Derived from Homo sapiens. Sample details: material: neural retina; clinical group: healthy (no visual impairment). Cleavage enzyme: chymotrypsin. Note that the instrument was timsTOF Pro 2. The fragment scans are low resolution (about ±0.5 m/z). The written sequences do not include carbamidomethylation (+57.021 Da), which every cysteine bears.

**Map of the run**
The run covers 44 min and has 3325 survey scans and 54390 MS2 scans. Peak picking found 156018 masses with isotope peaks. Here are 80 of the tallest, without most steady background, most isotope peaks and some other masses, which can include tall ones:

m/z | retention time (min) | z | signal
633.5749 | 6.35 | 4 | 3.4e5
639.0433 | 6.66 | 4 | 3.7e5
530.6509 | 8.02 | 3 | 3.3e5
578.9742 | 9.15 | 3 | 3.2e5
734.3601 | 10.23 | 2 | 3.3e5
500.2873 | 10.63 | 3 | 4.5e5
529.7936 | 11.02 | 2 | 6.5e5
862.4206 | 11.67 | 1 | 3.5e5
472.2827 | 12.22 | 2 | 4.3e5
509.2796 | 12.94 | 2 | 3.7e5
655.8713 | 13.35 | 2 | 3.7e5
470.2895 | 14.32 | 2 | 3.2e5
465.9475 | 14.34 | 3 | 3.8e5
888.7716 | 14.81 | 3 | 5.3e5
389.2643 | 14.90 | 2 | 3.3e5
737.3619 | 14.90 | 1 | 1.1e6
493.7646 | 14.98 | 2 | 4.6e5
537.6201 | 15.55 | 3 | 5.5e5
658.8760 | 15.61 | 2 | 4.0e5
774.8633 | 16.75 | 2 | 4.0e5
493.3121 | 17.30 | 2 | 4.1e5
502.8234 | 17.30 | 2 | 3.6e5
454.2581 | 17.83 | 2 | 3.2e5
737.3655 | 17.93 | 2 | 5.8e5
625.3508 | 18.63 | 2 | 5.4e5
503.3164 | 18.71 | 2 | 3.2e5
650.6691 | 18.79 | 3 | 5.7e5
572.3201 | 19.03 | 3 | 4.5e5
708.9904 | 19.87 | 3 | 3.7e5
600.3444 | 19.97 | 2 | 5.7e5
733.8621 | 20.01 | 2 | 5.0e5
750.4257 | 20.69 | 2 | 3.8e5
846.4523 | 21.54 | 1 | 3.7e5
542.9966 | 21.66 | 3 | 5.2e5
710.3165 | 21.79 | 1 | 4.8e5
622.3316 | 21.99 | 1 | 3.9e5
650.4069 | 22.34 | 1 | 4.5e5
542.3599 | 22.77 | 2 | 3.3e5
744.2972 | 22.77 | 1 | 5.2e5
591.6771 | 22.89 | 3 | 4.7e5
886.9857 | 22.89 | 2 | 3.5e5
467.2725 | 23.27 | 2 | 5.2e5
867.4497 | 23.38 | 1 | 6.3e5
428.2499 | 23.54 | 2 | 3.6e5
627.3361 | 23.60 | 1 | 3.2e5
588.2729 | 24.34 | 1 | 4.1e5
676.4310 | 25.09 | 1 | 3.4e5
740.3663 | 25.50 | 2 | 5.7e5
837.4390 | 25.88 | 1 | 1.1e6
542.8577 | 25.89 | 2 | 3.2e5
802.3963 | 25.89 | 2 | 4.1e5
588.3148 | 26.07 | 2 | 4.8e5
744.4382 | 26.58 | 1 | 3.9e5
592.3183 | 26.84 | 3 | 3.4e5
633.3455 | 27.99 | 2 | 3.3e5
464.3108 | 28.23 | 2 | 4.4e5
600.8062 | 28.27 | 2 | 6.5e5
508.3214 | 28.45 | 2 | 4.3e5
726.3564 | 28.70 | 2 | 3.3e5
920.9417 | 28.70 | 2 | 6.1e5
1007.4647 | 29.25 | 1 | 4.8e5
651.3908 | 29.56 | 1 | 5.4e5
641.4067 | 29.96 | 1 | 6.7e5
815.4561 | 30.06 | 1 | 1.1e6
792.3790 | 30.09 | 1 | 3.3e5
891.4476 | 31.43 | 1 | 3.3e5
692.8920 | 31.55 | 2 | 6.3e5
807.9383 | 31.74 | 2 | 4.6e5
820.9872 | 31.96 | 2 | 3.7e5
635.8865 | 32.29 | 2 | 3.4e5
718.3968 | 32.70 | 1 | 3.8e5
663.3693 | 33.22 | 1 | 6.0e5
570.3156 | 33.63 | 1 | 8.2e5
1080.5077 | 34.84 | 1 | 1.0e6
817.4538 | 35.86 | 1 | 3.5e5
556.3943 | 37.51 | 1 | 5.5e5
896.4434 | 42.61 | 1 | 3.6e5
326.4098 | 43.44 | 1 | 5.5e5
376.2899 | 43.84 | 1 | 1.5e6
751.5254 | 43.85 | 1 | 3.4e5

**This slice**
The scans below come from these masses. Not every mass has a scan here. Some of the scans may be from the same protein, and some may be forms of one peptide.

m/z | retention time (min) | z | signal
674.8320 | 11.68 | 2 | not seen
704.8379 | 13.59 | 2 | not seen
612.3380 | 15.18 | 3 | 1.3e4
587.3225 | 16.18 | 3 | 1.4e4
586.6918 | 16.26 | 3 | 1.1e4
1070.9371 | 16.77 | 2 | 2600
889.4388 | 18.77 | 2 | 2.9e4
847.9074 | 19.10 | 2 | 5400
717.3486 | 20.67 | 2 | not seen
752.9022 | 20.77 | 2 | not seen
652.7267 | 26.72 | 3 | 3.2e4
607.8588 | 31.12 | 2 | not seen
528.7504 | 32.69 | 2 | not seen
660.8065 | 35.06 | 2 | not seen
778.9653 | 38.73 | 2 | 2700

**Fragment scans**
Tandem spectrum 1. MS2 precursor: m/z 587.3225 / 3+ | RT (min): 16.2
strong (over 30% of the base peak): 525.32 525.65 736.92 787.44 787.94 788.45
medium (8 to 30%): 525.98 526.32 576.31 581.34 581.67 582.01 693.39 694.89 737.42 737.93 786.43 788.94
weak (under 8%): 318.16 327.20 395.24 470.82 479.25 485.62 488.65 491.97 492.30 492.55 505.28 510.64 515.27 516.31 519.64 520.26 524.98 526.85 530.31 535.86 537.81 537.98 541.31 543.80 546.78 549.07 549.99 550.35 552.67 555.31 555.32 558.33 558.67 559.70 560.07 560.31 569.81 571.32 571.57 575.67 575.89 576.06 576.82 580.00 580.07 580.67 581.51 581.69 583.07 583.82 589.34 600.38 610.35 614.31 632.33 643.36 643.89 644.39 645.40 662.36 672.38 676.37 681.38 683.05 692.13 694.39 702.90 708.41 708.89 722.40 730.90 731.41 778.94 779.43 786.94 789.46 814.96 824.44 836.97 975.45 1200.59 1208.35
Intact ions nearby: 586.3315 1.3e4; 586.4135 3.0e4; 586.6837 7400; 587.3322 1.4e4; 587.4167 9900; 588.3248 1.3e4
Peaks accounted for: {"y14 2+": 736.92, "y15 2+": 787.44, "y15 3+": 525.32, "y8 or b15 2+": 786.43, "p-H2O 3+": 581.67}
Best hit: SVTGESEKRGEIIGKGL
ID confidence: near certain
Close rivals: none
Source protein: Microtubule-associated protein 1A (MAP1A, P78559)

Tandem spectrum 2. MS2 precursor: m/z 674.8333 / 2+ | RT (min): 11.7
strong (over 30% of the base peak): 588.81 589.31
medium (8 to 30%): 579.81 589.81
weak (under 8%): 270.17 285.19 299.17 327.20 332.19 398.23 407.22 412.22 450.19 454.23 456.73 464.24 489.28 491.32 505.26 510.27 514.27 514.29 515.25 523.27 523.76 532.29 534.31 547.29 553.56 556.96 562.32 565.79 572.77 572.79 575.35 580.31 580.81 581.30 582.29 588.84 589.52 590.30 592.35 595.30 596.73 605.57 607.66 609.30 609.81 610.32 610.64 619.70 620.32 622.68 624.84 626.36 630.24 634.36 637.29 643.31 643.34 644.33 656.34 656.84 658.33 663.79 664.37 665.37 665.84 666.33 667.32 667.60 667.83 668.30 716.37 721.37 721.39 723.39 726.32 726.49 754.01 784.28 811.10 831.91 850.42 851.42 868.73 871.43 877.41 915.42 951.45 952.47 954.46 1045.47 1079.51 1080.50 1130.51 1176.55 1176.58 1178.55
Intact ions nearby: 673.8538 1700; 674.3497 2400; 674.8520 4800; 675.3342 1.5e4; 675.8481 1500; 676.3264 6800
Peaks accounted for: {"y8": 850.42, "y9": 951.45, "y11": 1176.55, "y11 2+": 588.81, "b3": 270.17, "b4": 398.23, "y6-NH3": 575.35, "y11-H2O 2+": 579.81, "p-H2O 2+": 665.84, "y9 iso1": 952.47}
Best hit: TAPQTEETGKSSL
ID confidence: near certain
Close rivals: none
Source protein: Microtubule-associated protein 1A (MAP1A, P78559)

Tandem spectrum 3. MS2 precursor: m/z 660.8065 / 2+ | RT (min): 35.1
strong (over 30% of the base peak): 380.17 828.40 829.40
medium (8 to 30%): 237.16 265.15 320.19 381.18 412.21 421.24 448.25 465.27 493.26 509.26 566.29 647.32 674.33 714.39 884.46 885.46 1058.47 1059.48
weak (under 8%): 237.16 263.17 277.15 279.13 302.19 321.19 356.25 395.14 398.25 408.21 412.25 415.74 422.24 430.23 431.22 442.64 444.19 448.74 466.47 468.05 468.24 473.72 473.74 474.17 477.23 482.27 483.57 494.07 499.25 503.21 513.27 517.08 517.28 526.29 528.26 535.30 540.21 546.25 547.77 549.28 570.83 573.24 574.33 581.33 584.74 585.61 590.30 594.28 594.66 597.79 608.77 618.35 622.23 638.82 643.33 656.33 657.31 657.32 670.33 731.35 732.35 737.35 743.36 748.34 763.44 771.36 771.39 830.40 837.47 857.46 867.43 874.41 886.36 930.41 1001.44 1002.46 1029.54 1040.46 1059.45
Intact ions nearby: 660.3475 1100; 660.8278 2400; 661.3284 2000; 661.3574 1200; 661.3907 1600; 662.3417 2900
Peaks accounted for: {"y2": 263.17, "y3": 320.19, "y5": 448.25, "y7": 674.33, "y8": 731.35, "y9": 828.40, "b2": 265.15, "b3": 380.17, "b4": 493.26, "b5": 590.30, "b6": 647.32, "b9": 930.41, "b10": 1001.44, "b11": 1058.47, "y3-H2O": 302.19, "y5-H2O": 430.23, "y7-H2O": 656.33, "b11-H2O": 1040.46, "a2": 237.16, "a4": 465.27, "b3 iso1": 381.18, "b4 iso1": 494.07, "y8 iso1": 732.35, "y9 iso1": 829.40, "b11 iso1": 1059.45}
Best hit: TYDLPGPEGAGPF
ID confidence: near certain
Close rivals: none
Source protein: Microtubule-associated protein 1A (MAP1A, P78559)

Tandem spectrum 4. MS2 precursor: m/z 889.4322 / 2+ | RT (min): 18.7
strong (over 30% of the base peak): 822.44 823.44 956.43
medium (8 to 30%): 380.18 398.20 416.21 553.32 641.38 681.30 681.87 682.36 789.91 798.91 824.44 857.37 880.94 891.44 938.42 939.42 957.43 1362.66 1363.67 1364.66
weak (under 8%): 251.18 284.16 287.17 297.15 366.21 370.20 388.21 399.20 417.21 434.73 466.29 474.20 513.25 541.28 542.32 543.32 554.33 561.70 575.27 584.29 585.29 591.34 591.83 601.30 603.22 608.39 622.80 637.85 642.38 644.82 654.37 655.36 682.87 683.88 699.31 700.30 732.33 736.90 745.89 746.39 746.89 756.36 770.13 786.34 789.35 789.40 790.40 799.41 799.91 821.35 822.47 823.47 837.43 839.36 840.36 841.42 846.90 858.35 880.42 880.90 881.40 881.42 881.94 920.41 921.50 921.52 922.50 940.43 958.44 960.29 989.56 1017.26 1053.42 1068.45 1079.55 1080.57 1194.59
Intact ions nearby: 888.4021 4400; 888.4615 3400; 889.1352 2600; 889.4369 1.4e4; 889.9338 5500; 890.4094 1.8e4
Peaks accounted for: {"y4": 466.29, "y5": 553.32, "y6": 654.37, "y8": 822.44, "y11": 1079.55, "y12": 1194.59, "y14": 1362.66, "y14 2+": 681.87, "b4": 416.21, "b5": 513.25, "b6": 584.29, "b7": 699.31, "b8": 786.34, "b9": 857.37, "b10": 956.43, "b11": 1053.42, "b17 2+": 798.91, "b4-H2O": 398.20, "b7-H2O": 681.30, "b9-H2O": 839.36, "b10-H2O": 938.42, "b10-NH3": 939.42, "a4": 388.21, "b4 iso1": 417.21, "y5 iso1": 554.33, "b7 iso1": 700.30, "b9 iso1": 858.35, "b10-NH3 iso1": 940.43, "b10 iso1": 957.43, "y14 iso1": 1363.67}
Best hit: EASQPADSAVPATSGKVY
ID confidence: near certain
Close rivals: none
Source protein: Microtubule-associated protein 1A (MAP1A, P78559)

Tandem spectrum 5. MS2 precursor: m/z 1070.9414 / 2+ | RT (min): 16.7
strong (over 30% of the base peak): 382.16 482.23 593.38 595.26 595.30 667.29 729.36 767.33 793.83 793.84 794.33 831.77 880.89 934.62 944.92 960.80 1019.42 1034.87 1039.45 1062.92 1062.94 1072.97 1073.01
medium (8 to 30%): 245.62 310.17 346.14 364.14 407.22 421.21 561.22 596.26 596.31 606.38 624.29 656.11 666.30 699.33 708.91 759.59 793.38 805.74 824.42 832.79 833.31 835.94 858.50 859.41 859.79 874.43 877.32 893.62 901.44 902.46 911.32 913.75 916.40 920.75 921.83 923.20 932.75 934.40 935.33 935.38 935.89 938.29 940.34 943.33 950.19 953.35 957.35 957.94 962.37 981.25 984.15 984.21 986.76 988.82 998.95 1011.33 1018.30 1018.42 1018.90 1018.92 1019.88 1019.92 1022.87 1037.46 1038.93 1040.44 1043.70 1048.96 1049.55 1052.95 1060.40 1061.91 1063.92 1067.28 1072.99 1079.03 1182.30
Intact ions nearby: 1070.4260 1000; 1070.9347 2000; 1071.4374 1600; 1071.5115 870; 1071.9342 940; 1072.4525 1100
Peaks accounted for: {"y3": 382.16, "y5": 595.26, "y6": 666.30, "y7": 767.33, "y16 2+": 934.62, "y17 2+": 998.95, "b7": 729.36, "b8": 858.50, "b17 2+": 944.92, "y3-H2O": 364.14, "p-H2O 2+": 1061.91, "p-NH3 2+": 1062.92}
Best hit: SGERAVEEEEEETANVEM[Oxidation]S
ID confidence: very likely
Close rivals: none
Source protein: Microtubule-associated protein 1A (MAP1A, P78559)

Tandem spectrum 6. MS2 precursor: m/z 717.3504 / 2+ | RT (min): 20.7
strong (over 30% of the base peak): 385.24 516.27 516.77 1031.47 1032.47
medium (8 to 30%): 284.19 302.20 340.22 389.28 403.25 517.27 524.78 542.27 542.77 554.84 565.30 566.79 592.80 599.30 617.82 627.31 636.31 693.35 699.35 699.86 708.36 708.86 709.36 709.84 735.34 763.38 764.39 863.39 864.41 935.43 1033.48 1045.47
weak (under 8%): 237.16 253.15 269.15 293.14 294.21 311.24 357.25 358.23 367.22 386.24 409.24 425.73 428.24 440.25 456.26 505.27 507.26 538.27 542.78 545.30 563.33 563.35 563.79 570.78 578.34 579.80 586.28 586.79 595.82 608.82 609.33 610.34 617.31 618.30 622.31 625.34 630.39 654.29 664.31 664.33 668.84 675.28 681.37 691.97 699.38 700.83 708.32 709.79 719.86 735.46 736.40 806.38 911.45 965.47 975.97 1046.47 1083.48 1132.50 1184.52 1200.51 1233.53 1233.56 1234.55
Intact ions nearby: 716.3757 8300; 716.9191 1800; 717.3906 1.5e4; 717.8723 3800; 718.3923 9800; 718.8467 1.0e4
Peaks accounted for: {"y2": 269.15, "y4": 505.27, "y6": 735.34, "y7": 806.38, "y8": 863.39, "y10": 1031.47, "y10 2+": 516.27, "y11": 1132.50, "y11 2+": 566.79, "y12": 1233.56, "b3": 302.20, "b4": 403.25, "b8": 699.35, "b3-H2O": 284.19, "b4-H2O": 385.24, "b7-H2O": 610.34, "b8-H2O": 681.37, "b10-H2O": 911.45, "p-H2O 2+": 708.36, "y10 iso1": 1032.47}
Best hit: SLTTPAGATEHVSY
ID confidence: near certain
Close rivals: none
Source protein: Microtubule-associated protein 1A (MAP1A, P78559)

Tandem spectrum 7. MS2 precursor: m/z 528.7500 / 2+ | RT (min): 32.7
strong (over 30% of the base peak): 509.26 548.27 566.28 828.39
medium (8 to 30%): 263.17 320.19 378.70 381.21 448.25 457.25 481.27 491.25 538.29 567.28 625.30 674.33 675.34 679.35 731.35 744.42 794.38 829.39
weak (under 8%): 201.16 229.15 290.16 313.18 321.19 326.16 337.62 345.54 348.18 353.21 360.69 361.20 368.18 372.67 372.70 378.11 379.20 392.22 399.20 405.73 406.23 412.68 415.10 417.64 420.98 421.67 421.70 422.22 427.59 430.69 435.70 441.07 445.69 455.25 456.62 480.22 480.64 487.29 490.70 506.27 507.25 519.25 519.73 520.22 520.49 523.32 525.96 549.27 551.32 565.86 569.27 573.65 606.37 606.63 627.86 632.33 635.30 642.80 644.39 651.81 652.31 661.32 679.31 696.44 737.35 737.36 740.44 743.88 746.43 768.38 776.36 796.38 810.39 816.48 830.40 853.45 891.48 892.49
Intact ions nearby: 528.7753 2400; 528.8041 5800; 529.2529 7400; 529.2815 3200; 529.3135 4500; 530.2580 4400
Relative to scan 3, this peptide measures about 264.11 Da lighter. Recurring here: that scan's y2, y3, y5, y7, y8 and y9. Shifted by that mass: scan 3's b4 to 229.15 (b2 here), b5 to 326.16 (b3 here), b10 to 737.36 (b8 here), b11 to 794.38 (b9 here).
Peaks accounted for: {"y2": 263.17, "y3": 320.19, "y5": 448.25, "y7": 674.33, "y8": 731.35, "y9": 828.39, "b2": 229.15, "b3": 326.16, "b5": 480.22, "b8": 737.36, "b9": 794.38, "b10": 891.48, "y9-H2O": 810.39, "b9-H2O": 776.36, "a2": 201.16, "y9 iso1": 829.39}
Best hit: DLPGPEGAGPF
ID confidence: near certain
Close rivals: none
Source protein: Microtubule-associated protein 1A (MAP1A, P78559)

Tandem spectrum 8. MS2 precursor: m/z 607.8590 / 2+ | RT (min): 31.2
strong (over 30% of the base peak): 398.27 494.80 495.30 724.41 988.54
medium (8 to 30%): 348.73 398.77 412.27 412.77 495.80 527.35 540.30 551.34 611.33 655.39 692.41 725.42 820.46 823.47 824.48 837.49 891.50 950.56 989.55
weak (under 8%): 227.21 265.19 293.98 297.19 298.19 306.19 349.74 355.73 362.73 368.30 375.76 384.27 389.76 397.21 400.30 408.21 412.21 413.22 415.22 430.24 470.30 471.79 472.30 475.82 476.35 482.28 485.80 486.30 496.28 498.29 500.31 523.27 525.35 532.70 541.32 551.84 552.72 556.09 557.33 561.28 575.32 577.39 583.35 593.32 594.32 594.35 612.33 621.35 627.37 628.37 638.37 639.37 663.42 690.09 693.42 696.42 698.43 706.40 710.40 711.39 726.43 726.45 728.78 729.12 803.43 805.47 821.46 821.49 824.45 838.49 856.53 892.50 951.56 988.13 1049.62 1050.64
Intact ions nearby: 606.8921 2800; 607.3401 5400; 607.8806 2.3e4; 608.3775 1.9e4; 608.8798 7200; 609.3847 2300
Peaks accounted for: {"y2": 265.19, "y5": 577.39, "y6": 692.41, "y7": 820.46, "y8": 891.50, "y9": 988.54, "y9 2+": 494.80, "y10 2+": 551.34, "b2": 227.21, "b5": 523.27, "b6": 638.37, "b8": 837.49, "b9": 950.56, "b10": 1049.62, "y6 iso1": 693.42, "y7 iso1": 821.46, "b8 iso1": 838.49, "y8 iso1": 892.50, "b9 iso1": 951.56, "y9 iso1": 989.55}
Best hit: LLPAQDKAIVF
ID confidence: near certain
Close rivals: none
Source protein: Microtubule-associated protein 1A (MAP1A, P78559)

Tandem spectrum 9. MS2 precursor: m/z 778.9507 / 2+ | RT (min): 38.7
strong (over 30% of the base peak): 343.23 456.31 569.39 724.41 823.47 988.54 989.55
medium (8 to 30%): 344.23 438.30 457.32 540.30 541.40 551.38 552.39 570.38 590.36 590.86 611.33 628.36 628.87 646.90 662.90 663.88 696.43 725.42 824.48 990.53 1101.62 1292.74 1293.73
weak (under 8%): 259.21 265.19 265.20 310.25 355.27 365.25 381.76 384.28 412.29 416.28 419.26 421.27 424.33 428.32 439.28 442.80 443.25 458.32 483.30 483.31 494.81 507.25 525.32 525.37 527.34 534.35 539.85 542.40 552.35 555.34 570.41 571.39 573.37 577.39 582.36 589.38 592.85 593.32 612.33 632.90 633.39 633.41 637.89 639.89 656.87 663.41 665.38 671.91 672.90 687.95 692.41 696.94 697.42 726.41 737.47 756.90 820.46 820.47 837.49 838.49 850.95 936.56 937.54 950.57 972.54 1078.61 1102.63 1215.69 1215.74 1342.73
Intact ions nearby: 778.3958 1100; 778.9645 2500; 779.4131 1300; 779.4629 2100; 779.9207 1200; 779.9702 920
Compared with scan 8, the neutral mass is about 342.18 Da heavier. Recurring here: that scan's y2, y5, y6, y7, y9 and y9 2+. Moved by the same mass: that scan's b2 to 569.39 (b5 here), b9 to 1292.74 (b12 here).
Peaks accounted for: {"y2": 265.19, "y5": 577.39, "y6": 692.41, "y7": 820.46, "y9": 988.54, "y9 2+": 494.81, "y10": 1101.62, "y12": 1342.73, "y12 2+": 671.91, "b3": 343.23, "b4": 456.31, "b5": 569.39, "b7": 737.47, "b11 2+": 590.36, "b12": 1292.74, "b12 2+": 646.90, "b13 2+": 696.43, "y12-H2O 2+": 662.90, "b4-H2O": 438.30, "b5-H2O": 551.38, "a4": 428.32, "a5": 541.40, "a8": 837.49, "b4 iso1": 457.32, "b5 iso1": 570.38, "y9 iso1": 989.55, "y10 iso1": 1102.63}
Best hit: TIQLLPAQDKAIVF
ID confidence: near certain
Close rivals: none
Source protein: Microtubule-associated protein 1A (MAP1A, P78559)

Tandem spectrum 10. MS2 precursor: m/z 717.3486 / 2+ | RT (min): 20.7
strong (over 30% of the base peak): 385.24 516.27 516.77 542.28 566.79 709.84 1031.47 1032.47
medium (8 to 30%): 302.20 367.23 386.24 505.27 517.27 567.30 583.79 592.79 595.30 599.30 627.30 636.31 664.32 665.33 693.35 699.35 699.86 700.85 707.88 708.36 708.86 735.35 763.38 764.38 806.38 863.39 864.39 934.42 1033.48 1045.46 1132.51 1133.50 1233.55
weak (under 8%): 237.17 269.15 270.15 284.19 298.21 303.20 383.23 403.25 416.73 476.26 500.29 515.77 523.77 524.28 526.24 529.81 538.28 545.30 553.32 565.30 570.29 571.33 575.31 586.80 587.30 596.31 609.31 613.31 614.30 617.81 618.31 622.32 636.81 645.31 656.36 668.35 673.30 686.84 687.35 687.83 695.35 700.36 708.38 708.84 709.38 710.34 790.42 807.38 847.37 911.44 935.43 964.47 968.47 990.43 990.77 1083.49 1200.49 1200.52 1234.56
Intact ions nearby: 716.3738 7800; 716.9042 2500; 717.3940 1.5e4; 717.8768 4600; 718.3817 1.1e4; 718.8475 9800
Same precursor as scan 6 and at about the same time. Recurring here: that scan's y6, y7, y8, y10, y10 2+, y11, y11 2+ and y12.
Peaks accounted for: {"y2": 269.15, "y4": 505.27, "y6": 735.35, "y7": 806.38, "y8": 863.39, "y9": 934.42, "y10": 1031.47, "y10 2+": 516.27, "y11": 1132.51, "y11 2+": 566.79, "y12": 1233.55, "b3": 302.20, "b4": 403.25, "b5": 500.29, "b6": 571.33, "b8": 699.35, "b3-H2O": 284.19, "b4-H2O": 385.24, "b6-H2O": 553.32, "b10-H2O": 911.44, "p-H2O 2+": 708.36, "b4-H2O iso1": 386.24, "y7 iso1": 807.38, "y9 iso1": 935.43, "y10 iso1": 1032.47, "y11 iso1": 1133.50}
Best hit: SLTTPAGATEHVSY
ID confidence: near certain
Close rivals: none
Source protein: Microtubule-associated protein 1A (MAP1A, P78559)

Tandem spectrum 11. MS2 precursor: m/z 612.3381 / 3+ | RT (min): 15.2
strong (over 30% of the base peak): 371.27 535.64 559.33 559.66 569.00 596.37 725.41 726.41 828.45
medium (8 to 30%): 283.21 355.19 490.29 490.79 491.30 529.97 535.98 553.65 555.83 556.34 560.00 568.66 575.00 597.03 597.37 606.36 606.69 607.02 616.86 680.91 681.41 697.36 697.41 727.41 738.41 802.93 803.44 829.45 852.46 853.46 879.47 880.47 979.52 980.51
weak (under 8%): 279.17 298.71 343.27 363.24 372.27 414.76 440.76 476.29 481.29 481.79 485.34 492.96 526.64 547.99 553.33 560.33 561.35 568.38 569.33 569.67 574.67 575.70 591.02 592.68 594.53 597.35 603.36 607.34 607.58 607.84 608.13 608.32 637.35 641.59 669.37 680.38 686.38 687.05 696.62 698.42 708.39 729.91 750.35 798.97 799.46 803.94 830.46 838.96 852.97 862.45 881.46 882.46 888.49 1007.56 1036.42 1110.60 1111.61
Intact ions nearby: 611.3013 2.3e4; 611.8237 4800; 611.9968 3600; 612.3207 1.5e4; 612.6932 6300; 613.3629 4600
Peaks accounted for: {"y5": 603.36, "y7": 828.45, "y10": 1110.60, "y10 2+": 555.83, "b3": 371.27, "b5": 596.37, "b6": 725.41, "b8": 879.47, "b9": 1007.56, "b11 2+": 616.86, "b12 2+": 680.91, "b13 2+": 738.41, "b14 2+": 802.93, "b14 3+": 535.64, "b15 2+": 852.46, "b15 3+": 569.00, "b6-NH3": 708.39, "a3": 343.27, "a6": 697.41, "p-H2O 3+": 606.69, "b3 iso1": 372.27, "b6 iso1": 726.41, "y7 iso1": 829.45}
Best hit: RTLPQEPGKPQKDEVL
ID confidence: near certain
Close rivals: none
Source protein: Microtubule-associated protein 1A (MAP1A, P78559)

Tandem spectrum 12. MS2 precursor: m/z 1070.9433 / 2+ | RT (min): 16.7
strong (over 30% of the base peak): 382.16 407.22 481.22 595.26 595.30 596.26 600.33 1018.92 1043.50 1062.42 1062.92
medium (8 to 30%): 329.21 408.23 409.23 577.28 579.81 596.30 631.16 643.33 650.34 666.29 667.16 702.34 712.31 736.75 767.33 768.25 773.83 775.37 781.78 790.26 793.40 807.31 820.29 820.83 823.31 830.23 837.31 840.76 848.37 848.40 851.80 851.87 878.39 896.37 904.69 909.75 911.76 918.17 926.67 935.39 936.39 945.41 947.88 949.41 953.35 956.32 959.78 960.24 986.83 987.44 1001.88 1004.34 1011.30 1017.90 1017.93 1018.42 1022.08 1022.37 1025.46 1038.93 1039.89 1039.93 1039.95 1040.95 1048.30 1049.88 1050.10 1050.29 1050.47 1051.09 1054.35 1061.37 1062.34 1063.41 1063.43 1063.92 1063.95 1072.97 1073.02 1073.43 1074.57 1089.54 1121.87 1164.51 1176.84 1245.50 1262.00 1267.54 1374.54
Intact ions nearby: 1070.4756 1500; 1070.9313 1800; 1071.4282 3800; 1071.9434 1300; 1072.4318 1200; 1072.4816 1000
The same precursor as scan 5 and at about the same time. Shared peaks include scan 5's y3, y5, y6 and y7.
Peaks accounted for: {"y3": 382.16, "y4": 481.22, "y5": 595.30, "y6": 666.29, "y7": 767.33, "y8": 896.37, "y9": 1025.46, "b6": 600.33, "b9": 987.44, "b11": 1245.50, "b12": 1374.54, "y5-H2O": 577.28, "y8-H2O": 878.39, "b7-NH3": 712.31, "b18 2+ or y18-H2O 2+": 1018.92, "p-H2O 2+": 1062.42, "p-NH3 2+": 1062.92, "y5 iso1": 596.26}
Best hit: SGERAVEEEEEETANVEM[Oxidation]S
ID confidence: near certain
Close rivals: none
Source protein: Microtubule-associated protein 1A (MAP1A, P78559)

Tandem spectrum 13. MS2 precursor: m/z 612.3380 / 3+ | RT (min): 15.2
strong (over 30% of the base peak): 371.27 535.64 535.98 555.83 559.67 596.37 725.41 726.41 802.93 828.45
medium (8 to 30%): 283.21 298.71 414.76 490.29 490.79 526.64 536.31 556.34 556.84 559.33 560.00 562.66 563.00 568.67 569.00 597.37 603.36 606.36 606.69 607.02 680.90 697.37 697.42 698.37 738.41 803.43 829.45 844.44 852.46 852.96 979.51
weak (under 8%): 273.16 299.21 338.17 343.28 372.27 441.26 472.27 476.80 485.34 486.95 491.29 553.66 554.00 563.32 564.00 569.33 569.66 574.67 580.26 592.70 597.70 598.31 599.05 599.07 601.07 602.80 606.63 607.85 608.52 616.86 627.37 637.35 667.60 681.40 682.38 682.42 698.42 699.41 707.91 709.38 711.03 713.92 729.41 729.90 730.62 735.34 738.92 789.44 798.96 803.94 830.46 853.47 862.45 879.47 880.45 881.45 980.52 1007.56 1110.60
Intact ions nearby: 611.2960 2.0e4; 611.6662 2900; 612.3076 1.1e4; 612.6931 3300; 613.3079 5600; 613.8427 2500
The same precursor as scan 11 and at about the same time. Shared peaks include scan 11's b14 2+, b14 3+, b15 2+, b15 3+, y5, y7, y10 and y10 2+.
Peaks accounted for: {"y5": 603.36, "y7": 828.45, "y7 2+": 414.76, "y10": 1110.60, "y10 2+": 555.83, "b3": 371.27, "b5": 596.37, "b5 2+": 298.71, "b6": 725.41, "b8": 879.47, "b9": 1007.56, "b12 2+": 680.90, "b13 2+": 738.41, "b14 2+": 802.93, "b14 3+": 535.98, "b15 2+": 852.46, "b15 3+": 569.00, "a6": 697.37, "p-H2O 3+": 606.69, "b3 iso1": 372.27, "b6 iso1": 726.41, "y7 iso1": 829.45}
Best hit: RTLPQEPGKPQKDEVL
ID confidence: near certain
Close rivals: none
Source protein: Microtubule-associated protein 1A (MAP1A, P78559)

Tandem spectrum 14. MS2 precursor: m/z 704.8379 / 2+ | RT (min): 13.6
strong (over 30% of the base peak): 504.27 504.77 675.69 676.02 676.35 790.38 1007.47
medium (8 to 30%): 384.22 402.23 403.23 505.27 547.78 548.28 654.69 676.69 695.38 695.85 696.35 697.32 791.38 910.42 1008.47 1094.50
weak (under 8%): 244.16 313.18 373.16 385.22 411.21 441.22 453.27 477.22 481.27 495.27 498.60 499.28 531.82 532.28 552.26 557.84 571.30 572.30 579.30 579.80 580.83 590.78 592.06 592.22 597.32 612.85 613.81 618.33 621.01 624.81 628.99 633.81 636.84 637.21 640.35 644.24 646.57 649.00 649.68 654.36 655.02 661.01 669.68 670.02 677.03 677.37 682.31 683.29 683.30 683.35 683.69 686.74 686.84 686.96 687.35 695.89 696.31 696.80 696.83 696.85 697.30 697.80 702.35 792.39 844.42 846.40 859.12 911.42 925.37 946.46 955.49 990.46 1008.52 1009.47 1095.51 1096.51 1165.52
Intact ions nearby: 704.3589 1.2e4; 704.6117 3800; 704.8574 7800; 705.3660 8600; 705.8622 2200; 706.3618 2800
Peaks accounted for: {"y5": 597.32, "y8": 910.42, "y9": 1007.47, "y9 2+": 504.27, "y10": 1094.50, "y10 2+": 547.78, "y11": 1165.52, "b3": 244.16, "b5": 402.23, "b6": 499.28, "b8": 697.32, "y6-NH3": 695.38, "y9-NH3": 990.46, "b5-H2O": 384.22, "b6-H2O": 481.27, "p-H2O 2+": 695.85, "y8 iso1": 911.42, "y9 iso1": 1008.47, "y10 iso1": 1095.51}
Best hit: AATASPPTDGTTRY
ID confidence: near certain
Close rivals: none
Source protein: Microtubule-associated protein 1A (MAP1A, P78559)

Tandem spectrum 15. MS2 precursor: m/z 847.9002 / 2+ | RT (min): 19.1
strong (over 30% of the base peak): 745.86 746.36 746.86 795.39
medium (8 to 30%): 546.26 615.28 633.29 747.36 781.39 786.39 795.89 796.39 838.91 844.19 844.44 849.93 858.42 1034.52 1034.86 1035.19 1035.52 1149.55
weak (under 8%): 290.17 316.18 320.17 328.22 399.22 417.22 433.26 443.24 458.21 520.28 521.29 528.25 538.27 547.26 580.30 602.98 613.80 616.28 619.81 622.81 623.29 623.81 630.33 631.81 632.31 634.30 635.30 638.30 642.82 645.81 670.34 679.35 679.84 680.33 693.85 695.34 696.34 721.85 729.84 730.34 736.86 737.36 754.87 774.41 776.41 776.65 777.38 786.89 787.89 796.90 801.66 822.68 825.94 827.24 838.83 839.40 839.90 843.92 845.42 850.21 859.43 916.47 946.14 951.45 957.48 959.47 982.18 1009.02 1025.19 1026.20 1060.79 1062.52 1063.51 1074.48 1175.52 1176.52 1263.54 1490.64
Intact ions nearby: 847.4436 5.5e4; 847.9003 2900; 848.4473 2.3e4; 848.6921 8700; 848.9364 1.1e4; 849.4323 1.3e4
Peaks accounted for: {"y3": 320.17, "y4": 433.26, "y5": 520.28, "y10": 1062.52, "y11": 1149.55, "b4": 417.22, "b5": 546.26, "b6": 633.29, "b7": 730.34, "b10": 1074.48, "b11": 1175.52, "b14": 1490.64, "b14 2+": 745.86, "b4-H2O": 399.22, "b5-H2O": 528.25, "b6-H2O": 615.28, "b15 2+ or y15-H2O 2+": 795.39, "p-H2O 2+": 838.91, "b5 iso1": 547.26, "b6-H2O iso1": 616.28, "b6 iso1": 634.30, "y10 iso1": 1063.51, "b11 iso1": 1176.52}
Best hit: SLSEESPSKETSLDVS
ID confidence: near certain
Close rivals: none
Source protein: Microtubule-associated protein 1A (MAP1A, P78559)

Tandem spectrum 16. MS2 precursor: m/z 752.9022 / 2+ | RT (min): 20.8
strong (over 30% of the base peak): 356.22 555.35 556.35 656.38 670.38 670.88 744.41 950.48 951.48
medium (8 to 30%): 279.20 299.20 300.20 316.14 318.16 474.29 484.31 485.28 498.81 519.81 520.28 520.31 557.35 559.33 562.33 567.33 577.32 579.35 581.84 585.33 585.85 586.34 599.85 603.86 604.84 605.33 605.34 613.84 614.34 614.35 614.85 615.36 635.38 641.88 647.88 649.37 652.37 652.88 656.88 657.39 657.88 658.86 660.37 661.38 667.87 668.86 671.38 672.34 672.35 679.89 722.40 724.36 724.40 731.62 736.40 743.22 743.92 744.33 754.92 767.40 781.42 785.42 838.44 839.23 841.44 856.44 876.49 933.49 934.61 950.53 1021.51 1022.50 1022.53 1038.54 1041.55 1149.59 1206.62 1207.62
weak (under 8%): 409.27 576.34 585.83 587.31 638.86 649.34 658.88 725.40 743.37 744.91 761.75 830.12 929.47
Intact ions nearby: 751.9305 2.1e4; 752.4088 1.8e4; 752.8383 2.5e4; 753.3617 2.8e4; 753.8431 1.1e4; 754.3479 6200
Peaks accounted for: {"y2": 279.20, "y6": 724.40, "y8": 950.48, "y9": 1021.51, "y10": 1149.59, "y11": 1206.62, "y11 2+": 603.86, "y12 2+": 667.87, "b3": 299.20, "b4": 356.22, "b5": 484.31, "b6": 555.35, "b7": 652.37, "b8": 781.42, "b10": 1038.54, "b13 2+": 670.38, "y8-NH3": 933.49, "b7-NH3": 635.38, "p-H2O 2+": 743.92, "b5 iso1": 485.28, "y6 iso1": 725.40, "y9 iso1": 1022.50, "y11 iso1": 1207.62}
Best hit: GLQGKAPEKETSLF
ID confidence: near certain
Close rivals: none
Source protein: Microtubule-associated protein 1A (MAP1A, P78559)

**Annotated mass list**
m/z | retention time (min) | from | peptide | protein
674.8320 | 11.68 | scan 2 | TAPQTEETGKSSL | MAP1A
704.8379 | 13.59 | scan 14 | AATASPPTDGTTRY | MAP1A
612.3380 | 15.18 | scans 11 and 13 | RTLPQEPGKPQKDEVL | MAP1A
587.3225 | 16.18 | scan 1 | SVTGESEKRGEIIGKGL | MAP1A
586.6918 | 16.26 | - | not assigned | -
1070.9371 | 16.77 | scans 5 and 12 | SGERAVEEEEEETANVEM[Oxidation]S | MAP1A
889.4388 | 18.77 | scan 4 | EASQPADSAVPATSGKVY | MAP1A
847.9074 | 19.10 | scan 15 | SLSEESPSKETSLDVS | MAP1A
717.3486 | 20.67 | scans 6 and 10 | SLTTPAGATEHVSY | MAP1A
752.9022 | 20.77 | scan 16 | GLQGKAPEKETSLF | MAP1A
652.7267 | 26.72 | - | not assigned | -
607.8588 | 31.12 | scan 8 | LLPAQDKAIVF | MAP1A
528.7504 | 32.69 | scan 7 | DLPGPEGAGPF | MAP1A
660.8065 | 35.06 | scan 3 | TYDLPGPEGAGPF | MAP1A
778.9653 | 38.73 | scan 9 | TIQLLPAQDKAIVF | MAP1A

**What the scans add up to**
- Scans 1, 2, 3, 4, 5, 6, 7, 8, 9, 10, 11, 12, 13, 14, 15 and 16: 13 peptides of Microtubule-associated protein 1A (MAP1A, P78559). These scans cover residues 705-718, 721-734, 772-802, 855-867, 916-951, 1087-1100, 1123-1138, 1198-1213 and 1260-1273 of its 2803 residues.